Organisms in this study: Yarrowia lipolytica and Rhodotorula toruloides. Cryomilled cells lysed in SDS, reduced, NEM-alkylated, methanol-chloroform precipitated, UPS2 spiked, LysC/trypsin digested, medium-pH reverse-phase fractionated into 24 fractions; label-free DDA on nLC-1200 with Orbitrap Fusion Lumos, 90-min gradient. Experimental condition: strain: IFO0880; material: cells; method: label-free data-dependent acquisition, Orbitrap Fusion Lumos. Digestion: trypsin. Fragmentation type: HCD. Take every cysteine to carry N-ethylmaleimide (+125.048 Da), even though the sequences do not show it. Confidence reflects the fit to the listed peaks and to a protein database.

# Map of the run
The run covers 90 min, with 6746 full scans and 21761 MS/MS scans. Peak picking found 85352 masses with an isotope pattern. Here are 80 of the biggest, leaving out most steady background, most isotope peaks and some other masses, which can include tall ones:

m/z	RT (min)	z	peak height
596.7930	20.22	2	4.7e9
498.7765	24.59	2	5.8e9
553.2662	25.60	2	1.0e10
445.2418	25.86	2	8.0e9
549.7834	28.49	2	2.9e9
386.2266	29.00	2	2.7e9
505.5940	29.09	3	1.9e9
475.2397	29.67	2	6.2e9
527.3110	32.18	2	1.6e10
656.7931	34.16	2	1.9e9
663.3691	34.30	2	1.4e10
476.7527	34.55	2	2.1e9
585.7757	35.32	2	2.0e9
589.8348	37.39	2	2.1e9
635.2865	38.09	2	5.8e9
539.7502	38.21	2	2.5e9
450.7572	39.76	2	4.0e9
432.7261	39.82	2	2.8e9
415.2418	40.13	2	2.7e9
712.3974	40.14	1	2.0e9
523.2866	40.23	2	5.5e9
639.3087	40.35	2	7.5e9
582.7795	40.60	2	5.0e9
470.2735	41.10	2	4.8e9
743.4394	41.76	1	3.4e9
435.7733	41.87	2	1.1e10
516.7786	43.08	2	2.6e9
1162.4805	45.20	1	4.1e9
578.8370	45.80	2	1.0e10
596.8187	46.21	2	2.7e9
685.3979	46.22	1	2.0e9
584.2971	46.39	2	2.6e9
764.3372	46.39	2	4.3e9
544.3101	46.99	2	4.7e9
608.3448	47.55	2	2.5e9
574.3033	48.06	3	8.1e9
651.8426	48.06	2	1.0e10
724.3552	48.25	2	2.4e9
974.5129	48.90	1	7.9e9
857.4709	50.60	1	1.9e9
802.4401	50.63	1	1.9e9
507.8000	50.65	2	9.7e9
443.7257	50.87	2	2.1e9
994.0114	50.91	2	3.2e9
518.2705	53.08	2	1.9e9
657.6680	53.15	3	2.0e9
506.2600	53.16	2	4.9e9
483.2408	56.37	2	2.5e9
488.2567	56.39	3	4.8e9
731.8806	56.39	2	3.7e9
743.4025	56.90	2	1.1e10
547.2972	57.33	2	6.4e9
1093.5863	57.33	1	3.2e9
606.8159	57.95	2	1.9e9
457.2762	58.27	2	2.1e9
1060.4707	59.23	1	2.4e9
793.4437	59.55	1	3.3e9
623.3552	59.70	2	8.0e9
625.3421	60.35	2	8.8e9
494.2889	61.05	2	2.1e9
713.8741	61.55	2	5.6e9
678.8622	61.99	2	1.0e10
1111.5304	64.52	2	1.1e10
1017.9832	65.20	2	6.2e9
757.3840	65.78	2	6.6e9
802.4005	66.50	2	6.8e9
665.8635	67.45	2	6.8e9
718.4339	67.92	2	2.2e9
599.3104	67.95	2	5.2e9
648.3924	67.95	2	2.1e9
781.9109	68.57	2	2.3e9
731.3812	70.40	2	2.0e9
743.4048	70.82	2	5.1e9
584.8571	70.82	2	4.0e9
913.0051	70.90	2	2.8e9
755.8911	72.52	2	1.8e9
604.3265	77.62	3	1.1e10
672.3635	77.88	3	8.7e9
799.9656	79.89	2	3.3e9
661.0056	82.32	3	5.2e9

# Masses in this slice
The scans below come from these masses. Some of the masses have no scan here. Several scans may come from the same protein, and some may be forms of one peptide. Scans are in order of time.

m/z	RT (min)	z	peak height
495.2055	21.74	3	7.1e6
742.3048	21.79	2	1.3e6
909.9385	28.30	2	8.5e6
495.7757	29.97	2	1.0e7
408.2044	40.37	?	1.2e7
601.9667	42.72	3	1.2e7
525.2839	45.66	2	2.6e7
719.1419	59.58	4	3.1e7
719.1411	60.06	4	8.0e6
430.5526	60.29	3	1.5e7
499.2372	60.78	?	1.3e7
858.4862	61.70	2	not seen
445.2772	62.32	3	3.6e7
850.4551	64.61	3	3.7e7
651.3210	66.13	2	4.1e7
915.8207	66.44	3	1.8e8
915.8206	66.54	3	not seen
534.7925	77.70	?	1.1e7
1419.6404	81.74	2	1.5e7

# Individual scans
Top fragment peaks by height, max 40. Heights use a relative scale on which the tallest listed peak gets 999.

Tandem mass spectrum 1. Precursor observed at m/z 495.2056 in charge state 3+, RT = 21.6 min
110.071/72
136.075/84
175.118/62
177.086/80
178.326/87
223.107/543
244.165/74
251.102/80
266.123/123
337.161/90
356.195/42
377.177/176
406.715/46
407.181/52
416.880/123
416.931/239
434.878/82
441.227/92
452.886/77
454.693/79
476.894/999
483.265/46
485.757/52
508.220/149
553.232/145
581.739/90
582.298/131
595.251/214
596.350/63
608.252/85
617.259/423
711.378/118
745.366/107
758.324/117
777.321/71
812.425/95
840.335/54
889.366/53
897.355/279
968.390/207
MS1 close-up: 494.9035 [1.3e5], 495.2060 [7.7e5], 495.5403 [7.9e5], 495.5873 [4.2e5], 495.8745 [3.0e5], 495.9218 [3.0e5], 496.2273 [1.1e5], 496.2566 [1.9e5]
Peak identities: a2 = 223.107, y13^2 = 617.259, y9 = 897.355, y5 = 595.251, y10 = 968.390, y3 = 377.177, y4 = 508.220, y11^2 = 553.232, AGH internal = 266.123, b9 = 758.324, AGHA internal = 337.161, y12^2 = 581.739, y13-18^2 = 608.252, imm(Y) = 136.075, b2 = 251.102, imm(H) = 110.071, y1 = 175.118, y8 = 840.335, b10 = 889.366
Suggested sequence: SYAGHAGGGMSMSDR
Reliability: almost certain, 99%

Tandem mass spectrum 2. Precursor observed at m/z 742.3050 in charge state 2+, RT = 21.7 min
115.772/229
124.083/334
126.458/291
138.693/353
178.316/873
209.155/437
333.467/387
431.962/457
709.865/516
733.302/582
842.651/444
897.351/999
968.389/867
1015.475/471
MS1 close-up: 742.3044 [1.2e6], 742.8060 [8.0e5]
Peak identities: y9 = 897.351, y10 = 968.389, parent-18^2 = 733.302
Suggested sequence: SYAGHAGGGMSMSDR
Reliability: about even, 60%

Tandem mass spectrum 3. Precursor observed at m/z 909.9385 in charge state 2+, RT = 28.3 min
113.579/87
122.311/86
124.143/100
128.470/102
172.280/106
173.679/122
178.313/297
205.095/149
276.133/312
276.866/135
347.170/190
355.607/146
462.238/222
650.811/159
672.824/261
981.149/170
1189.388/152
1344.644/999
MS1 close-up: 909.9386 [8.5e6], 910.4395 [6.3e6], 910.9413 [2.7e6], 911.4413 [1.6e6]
Peak identities: y15 = 1344.644, b3 = 276.133, y15^2 = 672.824, b4 = 347.170, b2 = 205.095
Suggested sequence: GFAAQPNATANNASTAGGAK
Reliability: about even, 60%

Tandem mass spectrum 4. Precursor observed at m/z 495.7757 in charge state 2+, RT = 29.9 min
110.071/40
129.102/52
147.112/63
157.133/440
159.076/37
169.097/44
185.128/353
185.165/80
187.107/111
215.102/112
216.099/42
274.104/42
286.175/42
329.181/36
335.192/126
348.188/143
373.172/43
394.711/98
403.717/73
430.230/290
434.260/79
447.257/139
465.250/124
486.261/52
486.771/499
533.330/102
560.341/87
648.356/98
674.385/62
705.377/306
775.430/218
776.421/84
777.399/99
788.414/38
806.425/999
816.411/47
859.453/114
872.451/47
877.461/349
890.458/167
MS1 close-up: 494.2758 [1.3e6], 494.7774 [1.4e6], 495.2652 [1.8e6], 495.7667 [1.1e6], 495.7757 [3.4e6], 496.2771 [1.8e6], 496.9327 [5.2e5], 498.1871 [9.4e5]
Peak identities: y8 = 806.425, parent-18^2 = 486.771, a2 = 157.133, b2 = 185.128, y9 = 877.461, y7 = 705.377, y9-18^2 = 430.230, y3 = 335.192, y9-18 = 859.453, DV internal = 215.102, VS internal = 187.107, y5 = 533.330, y6 = 648.356, y8-18^2 = 394.711, y4 = 434.260, y8^2 = 403.717, y1 = 147.112, y1-18 = 129.102, VS-18 internal = 169.097, TGDV internal = 373.172, b3 = 286.175, TGD internal = 274.104, y8-18 = 788.414, TG internal = 159.076
Suggested sequence: LATGDVVSTK
Reliability: almost certain, 99%

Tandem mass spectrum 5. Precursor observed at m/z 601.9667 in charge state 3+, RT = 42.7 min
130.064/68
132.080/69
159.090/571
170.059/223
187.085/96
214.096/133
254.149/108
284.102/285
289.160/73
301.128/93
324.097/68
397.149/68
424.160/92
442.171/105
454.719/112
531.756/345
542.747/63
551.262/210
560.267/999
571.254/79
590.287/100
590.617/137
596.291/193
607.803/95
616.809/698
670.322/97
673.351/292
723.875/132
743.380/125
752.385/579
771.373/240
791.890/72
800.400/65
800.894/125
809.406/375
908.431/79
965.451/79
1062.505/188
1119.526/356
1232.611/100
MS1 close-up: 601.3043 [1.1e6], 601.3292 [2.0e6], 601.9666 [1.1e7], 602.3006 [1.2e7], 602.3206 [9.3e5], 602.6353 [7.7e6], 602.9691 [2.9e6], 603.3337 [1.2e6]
Peak identities: y10^2 = 560.267, y11^2 = 616.809, y14^2 = 752.385, imm(W) = 159.090, y15^2 = 809.406, y10 = 1119.526, y9^2 = 531.756, y12^2 = 673.351, b2-17 = 284.102, y6 = 771.373, y10-18^2 = 551.262, parent-17^3 = 596.291, y9 = 1062.505, y13^2 = 723.875, y14-18^2 = 743.380, y15-17^2 = 800.894, y7^2 = 454.719, b4-17 = 442.171, y11 = 1232.611, y5 = 670.322, y11-18^2 = 607.803, b2 = 301.128, y4 = 571.254, y8 = 965.451, y7 = 908.431, y2 = 289.160, H[Oxidation]EN internal = 397.149, y15-18^2 = 800.400
Suggested sequence: WNGTIIGPGHTVH[Oxidation]ENR
Reliability: more likely than not, 75%

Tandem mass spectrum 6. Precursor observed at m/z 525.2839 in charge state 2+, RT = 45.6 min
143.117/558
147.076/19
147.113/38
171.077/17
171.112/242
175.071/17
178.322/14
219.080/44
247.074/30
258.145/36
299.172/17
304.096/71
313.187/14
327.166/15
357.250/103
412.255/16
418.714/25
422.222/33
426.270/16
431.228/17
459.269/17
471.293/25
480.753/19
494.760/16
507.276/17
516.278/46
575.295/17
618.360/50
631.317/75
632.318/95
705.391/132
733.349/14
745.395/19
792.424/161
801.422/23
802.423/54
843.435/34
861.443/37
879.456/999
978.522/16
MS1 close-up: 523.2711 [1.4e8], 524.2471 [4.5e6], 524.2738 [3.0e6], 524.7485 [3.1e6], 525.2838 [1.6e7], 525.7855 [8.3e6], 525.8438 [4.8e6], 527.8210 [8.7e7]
Peak identities: y8 = 879.456, a2 = 143.117, b2 = 171.112, y7 = 792.424, y6 = 705.391, y3 = 357.250, y5 = 618.360, parent-18^2 = 516.278, y1 = 147.113, y8-18 = 861.443, b3 = 258.145, y4 = 471.293, SS-28 internal = 147.076, y8-18^2 = 431.228, SS internal = 175.071, y9 = 978.522, b4-18 = 327.166
Suggested sequence: AVSSSFNPLK
Reliability: almost certain, 99%

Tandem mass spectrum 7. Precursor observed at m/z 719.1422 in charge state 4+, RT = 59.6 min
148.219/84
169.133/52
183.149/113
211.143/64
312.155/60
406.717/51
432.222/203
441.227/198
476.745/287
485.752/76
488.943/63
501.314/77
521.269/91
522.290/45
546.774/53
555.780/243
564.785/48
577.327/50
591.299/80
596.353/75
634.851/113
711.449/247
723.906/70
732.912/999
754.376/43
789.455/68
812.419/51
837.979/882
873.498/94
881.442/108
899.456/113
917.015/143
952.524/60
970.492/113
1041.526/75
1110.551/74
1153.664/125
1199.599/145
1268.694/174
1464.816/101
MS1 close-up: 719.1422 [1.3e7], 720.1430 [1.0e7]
Peak identities: y15^2 = 732.912, y17^2 = 837.979, b10-18^2 = 476.745, y6 = 711.449, b12-18^2 = 555.780, b9-18^2 = 441.227, y13 = 1268.694, b13 = 1199.599, y19^2 = 917.015, y12 = 1153.664, y13^2 = 634.851, b10 = 970.492, PL-28 internal = 183.149, b9 = 899.456, b9-18 = 881.442, y15 = 1464.816, y18^2 = 873.498, b11^2 = 521.269, b13-18^2 = 591.299, y4 = 501.314, b10^2 = 485.752, b6 = 596.353, b11 = 1041.526, b12-18 = 1110.551, y15-18^2 = 723.906, y16^2 = 789.455, PL internal = 211.143, y15^3 = 488.943, y20^2 = 952.524, PVD internal = 312.155, b8 = 812.419, b8^2 = 406.717, b12^2 = 564.785, PLPVD internal = 522.290
Suggested sequence: RPASAIDTSAASAPLPVDGASGAVPLPTRK
Reliability: highly likely, 90%

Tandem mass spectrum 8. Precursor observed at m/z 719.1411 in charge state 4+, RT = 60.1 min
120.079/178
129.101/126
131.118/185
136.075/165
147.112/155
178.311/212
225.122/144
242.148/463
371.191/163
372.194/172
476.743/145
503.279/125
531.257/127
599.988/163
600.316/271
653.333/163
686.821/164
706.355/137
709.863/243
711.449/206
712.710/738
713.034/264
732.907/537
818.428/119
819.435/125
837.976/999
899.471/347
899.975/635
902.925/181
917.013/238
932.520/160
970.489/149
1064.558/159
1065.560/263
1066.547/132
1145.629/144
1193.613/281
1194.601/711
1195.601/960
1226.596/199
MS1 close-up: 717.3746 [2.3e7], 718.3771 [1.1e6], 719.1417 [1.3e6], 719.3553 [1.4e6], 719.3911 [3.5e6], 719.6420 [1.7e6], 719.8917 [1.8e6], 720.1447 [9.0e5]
Same precursor as scan 7. Shared peaks include scan 7's b10, y6, y15^2, y17^2 and y19^2.
Peak identities: y17^2 = 837.976, y15^2 = 732.907, y19^2 = 917.013, y6 = 711.449, y1 = 147.112, b10 = 970.489, b10-18^2 = 476.743, y1-18 = 129.101
Suggested sequence: RPASAIDTSAASAPLPVDGASGAVPLPTRK
Reliability: about even, 60%

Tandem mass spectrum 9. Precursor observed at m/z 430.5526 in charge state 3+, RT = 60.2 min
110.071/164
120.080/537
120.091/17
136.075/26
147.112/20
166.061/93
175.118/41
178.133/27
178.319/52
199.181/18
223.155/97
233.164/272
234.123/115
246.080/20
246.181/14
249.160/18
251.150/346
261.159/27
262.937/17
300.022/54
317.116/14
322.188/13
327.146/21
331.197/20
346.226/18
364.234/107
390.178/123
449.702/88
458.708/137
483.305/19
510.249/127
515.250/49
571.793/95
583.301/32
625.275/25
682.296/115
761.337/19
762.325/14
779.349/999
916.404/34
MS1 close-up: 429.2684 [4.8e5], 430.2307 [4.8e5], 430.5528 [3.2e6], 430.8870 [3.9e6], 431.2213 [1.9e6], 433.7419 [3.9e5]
Peak identities: y7 = 779.349, imm(F) = 120.080, LH internal = 251.150, a2 = 233.164, imm(H) = 110.071, y8^2 = 458.708, y4 = 510.249, y7^2 = 390.178, y6 = 682.296, ILH internal = 364.234, LH-28 internal = 223.155, y10^2 = 571.793, y8-18^2 = 449.702, y9^2 = 515.250, y1 = 175.118, y8 = 916.404, b2 = 261.159, y5 = 625.275, y7-18 = 761.337, y7-17 = 762.325, y2 = 322.188
Suggested sequence: FILHPGDGMFR
Reliability: almost certain, 99%

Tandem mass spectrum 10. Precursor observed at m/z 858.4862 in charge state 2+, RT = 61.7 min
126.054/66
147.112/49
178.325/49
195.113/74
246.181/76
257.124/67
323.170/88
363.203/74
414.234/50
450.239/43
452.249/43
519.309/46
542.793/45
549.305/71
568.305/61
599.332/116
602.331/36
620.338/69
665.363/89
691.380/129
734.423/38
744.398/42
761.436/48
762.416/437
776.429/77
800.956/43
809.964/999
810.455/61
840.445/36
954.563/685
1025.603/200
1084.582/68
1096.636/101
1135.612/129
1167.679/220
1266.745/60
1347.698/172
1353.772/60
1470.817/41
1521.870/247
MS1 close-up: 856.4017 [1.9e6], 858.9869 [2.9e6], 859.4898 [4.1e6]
Peak identities: y17^2 = 809.964, y9 = 954.563, b9 = 762.416, y16 = 1521.870, y12 = 1167.679, y10 = 1025.603, b8 = 691.380, y11 = 1096.636, PPQ internal = 323.170, y2 = 246.181, b4 = 363.203, b2 = 195.113, b6 = 549.305, b7 = 620.338, b12 = 1084.582, y14 = 1353.772, y13 = 1266.745, y1 = 147.112, y16^2 = 761.436, y5 = 519.309, b5 = 450.239, PPASV internal = 452.249, y17-18^2 = 800.956, b9-18 = 744.398, b16 = 1470.817, a9 = 734.423, b7-18 = 602.331
Suggested sequence: PPPASVAAAPPQLSSVVK
Reliability: almost certain, 99%

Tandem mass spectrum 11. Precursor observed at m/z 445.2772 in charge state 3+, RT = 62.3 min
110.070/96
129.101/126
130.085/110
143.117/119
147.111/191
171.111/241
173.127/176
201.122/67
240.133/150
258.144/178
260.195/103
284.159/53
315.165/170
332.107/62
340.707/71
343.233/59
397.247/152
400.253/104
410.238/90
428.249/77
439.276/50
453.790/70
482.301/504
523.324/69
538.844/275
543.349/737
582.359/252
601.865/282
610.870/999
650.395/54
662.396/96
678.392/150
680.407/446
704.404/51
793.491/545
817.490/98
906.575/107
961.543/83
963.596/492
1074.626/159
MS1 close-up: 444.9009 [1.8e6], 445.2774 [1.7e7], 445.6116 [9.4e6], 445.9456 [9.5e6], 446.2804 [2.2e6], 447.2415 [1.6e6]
Peak identities: y12^2 = 610.870, y5 = 543.349, y7 = 793.491, y9^2 = 482.301, y9 = 963.596, y6 = 680.407, y12-18^2 = 601.865, y10^2 = 538.844, y11^2 = 582.359, b2 = 171.111, y1 = 147.111, b3 = 258.144, SL-28 internal = 173.127, GSLG internal = 315.165, b11 = 1074.626, y7^2 = 397.247, b3-18 = 240.133, y1-18 = 129.101, a2 = 143.117, y1-17 = 130.085, y8 = 906.575, a5 = 400.253, y2 = 260.195, imm(H) = 110.070, y6-18 = 662.396, b5-18 = 410.238, b5 = 428.249, y6^2 = 340.707, y8^2 = 453.790, b6-18 = 523.324, SL internal = 201.122, PSV internal = 284.159, parent-18^3 = 439.276
Suggested sequence: IGSLGILHPSVLK
Reliability: almost certain, 99%

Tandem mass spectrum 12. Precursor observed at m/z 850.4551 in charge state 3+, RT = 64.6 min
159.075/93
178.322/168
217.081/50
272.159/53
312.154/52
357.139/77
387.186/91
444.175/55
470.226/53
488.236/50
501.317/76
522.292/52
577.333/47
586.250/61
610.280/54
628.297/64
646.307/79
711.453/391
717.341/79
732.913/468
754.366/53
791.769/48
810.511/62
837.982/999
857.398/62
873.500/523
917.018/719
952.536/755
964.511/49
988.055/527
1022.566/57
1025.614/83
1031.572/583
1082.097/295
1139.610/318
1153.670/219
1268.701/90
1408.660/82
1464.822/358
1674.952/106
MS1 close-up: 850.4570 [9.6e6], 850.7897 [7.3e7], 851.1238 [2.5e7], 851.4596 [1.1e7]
Against scan 7, this peptide measures about 324.20 Da lighter. The peaks in common include scan 7's y12, y13, y15, y15^2, y17^2, y18^2, y19^2 and y20^2. Moved by the same mass: scan 7's b6 to 272.159 (b3 here), b10 to 646.307 (b7 here), b11 to 717.341 (b8 here).
Peak identities: y17^2 = 837.982, y20^2 = 952.536, y19^2 = 917.018, y22^2 = 1031.572, y21^2 = 988.055, y18^2 = 873.500, y15^2 = 732.913, y6 = 711.453, y15 = 1464.822, y24^2 = 1139.610, y23^2 = 1082.097, y12 = 1153.670, y17 = 1674.952, b2 = 159.075, b4 = 387.186, y13 = 1268.701, y10 = 1025.614, b7 = 646.307, b8 = 717.341, y4 = 501.317, b7-18 = 628.297, b10-18 = 857.398, y22-18^2 = 1022.566, b3 = 272.159, b5-18 = 470.226, PLPVD internal = 522.292, PVD internal = 312.154, b5 = 488.236, DT internal = 217.081, y12^2 = 577.333
Suggested sequence: SAIDTSAASAPLPVDGASGAVPLPTRK
Reliability: almost certain, 99%

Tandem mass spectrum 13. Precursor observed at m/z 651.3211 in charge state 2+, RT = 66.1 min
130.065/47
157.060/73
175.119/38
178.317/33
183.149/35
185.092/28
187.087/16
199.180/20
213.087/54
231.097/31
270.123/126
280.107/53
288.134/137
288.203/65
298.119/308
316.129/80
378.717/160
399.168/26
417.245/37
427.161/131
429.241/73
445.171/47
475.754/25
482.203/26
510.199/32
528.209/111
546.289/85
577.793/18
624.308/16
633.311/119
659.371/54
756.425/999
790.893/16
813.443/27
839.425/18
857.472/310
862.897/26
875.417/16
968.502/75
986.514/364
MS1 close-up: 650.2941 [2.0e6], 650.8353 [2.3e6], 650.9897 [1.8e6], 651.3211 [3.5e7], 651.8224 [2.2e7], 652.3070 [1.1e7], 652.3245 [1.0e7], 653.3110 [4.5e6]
Peak identities: y6 = 756.425, y8 = 986.514, y7 = 857.472, b2-18 = 298.119, y6^2 = 378.717, a2 = 288.134, b3-18 = 427.161, b4-18 = 528.209, y4 = 546.289, b2 = 316.129, y8-18 = 968.502, y7^2 = 429.241, y2 = 288.203, y5 = 659.371, ET-18 internal = 213.087, b3 = 445.171, y1 = 175.119, y3 = 417.245, ET internal = 231.097, y9-18^2 = 577.793
Suggested sequence: EWETPIEELR
Reliability: almost certain, 99%

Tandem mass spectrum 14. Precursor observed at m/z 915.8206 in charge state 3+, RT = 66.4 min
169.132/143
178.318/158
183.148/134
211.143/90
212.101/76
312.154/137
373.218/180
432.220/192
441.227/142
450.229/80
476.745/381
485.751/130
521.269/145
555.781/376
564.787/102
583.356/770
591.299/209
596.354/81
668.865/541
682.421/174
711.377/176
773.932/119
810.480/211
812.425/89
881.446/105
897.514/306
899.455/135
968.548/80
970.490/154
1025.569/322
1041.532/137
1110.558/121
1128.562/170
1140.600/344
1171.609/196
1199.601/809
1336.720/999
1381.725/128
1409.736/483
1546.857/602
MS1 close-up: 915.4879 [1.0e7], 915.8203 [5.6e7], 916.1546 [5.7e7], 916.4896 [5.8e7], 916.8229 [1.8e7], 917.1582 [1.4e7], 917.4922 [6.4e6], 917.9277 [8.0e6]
Compared with scan 7, the neutral mass is about 128.10 Da lighter. The peaks in common include that scan's b8, b9, b10, b10^2, b11, b11^2, b12^2 and b13. Shifted by that mass: scan 7's y4 to 373.218 (y3 here), y6 to 583.356 (y5 here), y12 to 1025.569 (y11 here), y13 to 1140.600 (y12 here), y15 to 1336.720 (y14 here).
Peak identities: y14 = 1336.720, b13 = 1199.601, y5 = 583.356, y16 = 1546.857, y14^2 = 668.865, b15 = 1409.736, b10-18^2 = 476.745, b12-18^2 = 555.781, y12 = 1140.600, y11 = 1025.569, y9 = 897.514, y8 = 810.480, b13-18^2 = 591.299, a13 = 1171.609, y3 = 373.218, b7 = 711.377, y6 = 682.421, b12 = 1128.562, b10 = 970.490, b11^2 = 521.269, b9-18^2 = 441.227, PVD internal = 312.154, b11 = 1041.532, b9 = 899.455, PL-28 internal = 183.148, b10^2 = 485.751, b12-18 = 1110.558, y16^2 = 773.932, b9-18 = 881.446, b12^2 = 564.787, PL internal = 211.143, b8 = 812.425, b6 = 596.354, b9^2 = 450.229, y10 = 968.548
Suggested sequence: RPASAIDTSAASAPLPVDGASGAVPLPTR
Reliability: almost certain, 99%

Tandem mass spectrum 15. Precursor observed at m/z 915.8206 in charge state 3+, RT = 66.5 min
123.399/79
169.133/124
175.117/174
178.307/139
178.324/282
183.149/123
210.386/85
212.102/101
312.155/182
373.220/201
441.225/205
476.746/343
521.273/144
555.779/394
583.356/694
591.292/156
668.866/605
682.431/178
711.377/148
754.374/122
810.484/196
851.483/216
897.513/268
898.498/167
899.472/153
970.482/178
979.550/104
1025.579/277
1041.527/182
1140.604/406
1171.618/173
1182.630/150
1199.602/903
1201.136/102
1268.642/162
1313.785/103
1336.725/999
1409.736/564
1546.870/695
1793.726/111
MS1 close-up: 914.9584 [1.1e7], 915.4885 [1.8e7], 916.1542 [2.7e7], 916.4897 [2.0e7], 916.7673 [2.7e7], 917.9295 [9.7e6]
The same precursor as scan 14 and at about the same time. Shared peaks include that scan's y6, y8, y9, y11, y12, y14, y14^2 and y16.
Peak identities: y14 = 1336.725, b13 = 1199.602, y16 = 1546.870, y5 = 583.356, y14^2 = 668.866, b15 = 1409.736, y12 = 1140.604, b12-18^2 = 555.779, b10-18^2 = 476.746, y11 = 1025.579, y9 = 897.513, b9-18^2 = 441.225, y3 = 373.220, y8 = 810.484, b11 = 1041.527, PVD internal = 312.155, y6 = 682.431, b10 = 970.482, y1 = 175.117, b13-18^2 = 591.292, b9 = 899.472, b7 = 711.377, b11^2 = 521.273
Suggested sequence: RPASAIDTSAASAPLPVDGASGAVPLPTR
Reliability: almost certain, 99%

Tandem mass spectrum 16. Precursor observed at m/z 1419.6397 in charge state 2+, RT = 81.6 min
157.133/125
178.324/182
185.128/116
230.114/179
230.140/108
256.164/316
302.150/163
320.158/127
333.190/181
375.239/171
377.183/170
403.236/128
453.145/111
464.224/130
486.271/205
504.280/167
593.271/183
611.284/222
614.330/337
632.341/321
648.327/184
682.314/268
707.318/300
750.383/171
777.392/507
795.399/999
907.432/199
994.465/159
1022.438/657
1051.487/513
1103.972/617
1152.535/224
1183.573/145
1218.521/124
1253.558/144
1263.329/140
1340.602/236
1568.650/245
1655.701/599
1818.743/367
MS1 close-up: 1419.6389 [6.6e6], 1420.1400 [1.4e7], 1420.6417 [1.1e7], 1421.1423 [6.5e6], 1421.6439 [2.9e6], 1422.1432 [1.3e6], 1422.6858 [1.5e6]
Peak identities: b7 = 795.399, y17^2 = 1022.438, y18^2 = 1103.972, y14 = 1655.701, y9 = 1051.487, b7-18 = 777.392, y15 = 1818.743, b6-18 = 614.330, b6 = 632.341, b3 = 256.164, y5 = 707.318, y13 = 1568.650, y12 = 1340.602, y10 = 1152.535, b5-18 = 486.271, y7 = 907.432, y4 = 593.271, y2 = 333.190, TQ internal = 230.114, a4 = 375.239, FTQ internal = 377.183, b5 = 504.280, AFT-18 internal = 302.150, y8 = 994.465, b10 = 1183.573, y3 = 464.224, b4 = 403.236, AFT internal = 320.158, a2 = 157.133, y20^2 = 1218.521, b2 = 185.128
Suggested sequence: AIAFTQYPQYSCSTTGSSLNEMWK
Reliability: almost certain, 99%

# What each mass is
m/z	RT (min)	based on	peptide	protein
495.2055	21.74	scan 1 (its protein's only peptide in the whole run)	SYAGHAGGGMSMSDR	Succinate dehydrogenase assembly factor 3 (A0A0K3CPS8) (rests on one peptide)
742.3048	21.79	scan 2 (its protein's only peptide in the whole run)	SYAGHAGGGMSMSDR (uncertain)	Succinate dehydrogenase assembly factor 3 (A0A0K3CPS8), if the peptide is right (rests on one peptide)
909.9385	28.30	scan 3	GFAAQPNATANNASTAGGAK (uncertain)	Cytokine-induced anti-apoptosis inhibitor 1, Fe-S biogenesis-domain containing protein (A0A2T0AFS9), if the peptide is right
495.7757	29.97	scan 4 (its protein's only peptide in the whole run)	LATGDVVSTK	RHTO0S09e03862g1_1 (A0A061B4J3) (rests on one peptide)
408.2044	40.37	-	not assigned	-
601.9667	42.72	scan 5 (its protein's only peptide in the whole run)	WNGTIIGPGHTVH[Oxidation]ENR (uncertain)	BY PROTMAP: gi|472582001|gb|EMS19709.1| ubiquitin-conjugating enzyme E2 variant [Rhodosporidium toruloides NP11] gi|647395050|emb|CDR36286.1| RHTO0S01e18316g1_1 [Rhodosporidium toruloides] (A0A0K3CCS3), if the peptide is right (rests on one peptide)
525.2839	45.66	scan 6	AVSSSFNPLK	BY PROTMAP: gi|342321538|gb|EGU13471.1| Pirin domain-containing protein [Rhodotorula glutinis ATCC 204091] (A0A0K3CHY7)
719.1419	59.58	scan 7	RPASAIDTSAASAPLPVDGASGAVPLPTRK	Cytokine-induced anti-apoptosis inhibitor 1, Fe-S biogenesis-domain containing protein (A0A2T0AFS9)
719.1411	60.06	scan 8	RPASAIDTSAASAPLPVDGASGAVPLPTRK (uncertain)	Cytokine-induced anti-apoptosis inhibitor 1, Fe-S biogenesis-domain containing protein (A0A2T0AFS9), if the peptide is right
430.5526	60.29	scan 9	FILHPGDGMFR	Cation-transporting ATPase (A0A2T0A679)
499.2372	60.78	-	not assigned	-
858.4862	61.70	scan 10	PPPASVAAAPPQLSSVVK	BY PROTMAP: gi|342321538|gb|EGU13471.1| Pirin domain-containing protein [Rhodotorula glutinis ATCC 204091] (A0A0K3CHY7)
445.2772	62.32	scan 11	IGSLGILHPSVLK	phenylalanine--tRNA ligase (A0A0K3CC46)
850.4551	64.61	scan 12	SAIDTSAASAPLPVDGASGAVPLPTRK	Cytokine-induced anti-apoptosis inhibitor 1, Fe-S biogenesis-domain containing protein (A0A2T0AFS9)
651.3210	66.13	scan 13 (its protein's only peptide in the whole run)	EWETPIEELR	4-hydroxy-3-methoxy-5-polyprenylbenzoate decarboxylase (A0A0K3CKZ8) (rests on one peptide)
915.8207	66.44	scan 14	RPASAIDTSAASAPLPVDGASGAVPLPTR	Cytokine-induced anti-apoptosis inhibitor 1, Fe-S biogenesis-domain containing protein (A0A2T0AFS9)
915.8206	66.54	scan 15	RPASAIDTSAASAPLPVDGASGAVPLPTR	Cytokine-induced anti-apoptosis inhibitor 1, Fe-S biogenesis-domain containing protein (A0A2T0AFS9)
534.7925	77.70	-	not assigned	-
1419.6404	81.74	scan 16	AIAFTQYPQYSCSTTGSSLNEMWK	Cation-transporting ATPase (A0A2T0A679)

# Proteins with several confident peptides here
- Scans 6 and 10: 2 peptides of BY PROTMAP: gi|342321538|gb|EGU13471.1| Pirin domain-containing protein [Rhodotorula glutinis ATCC 204091] (FGENESH: predicted gene_8.289, A0A0K3CHY7). These scans cover residues 783-800 and 1356-1365 of its 1845 residues.
- Scans 7, 12, 14 and 15: 3 peptides of Cytokine-induced anti-apoptosis inhibitor 1, Fe-S biogenesis-domain containing protein (AAT19DRAFT_12287, A0A2T0AFS9). These scans cover residues 161-190 of its 358 residues. Scans 3 and 8 may belong here too.
- Scans 9 and 16: 2 peptides of Cation-transporting ATPase (AAT19DRAFT_16275, A0A2T0A679). These scans cover residues 411-421 and 1588-1611 of its 1839 residues.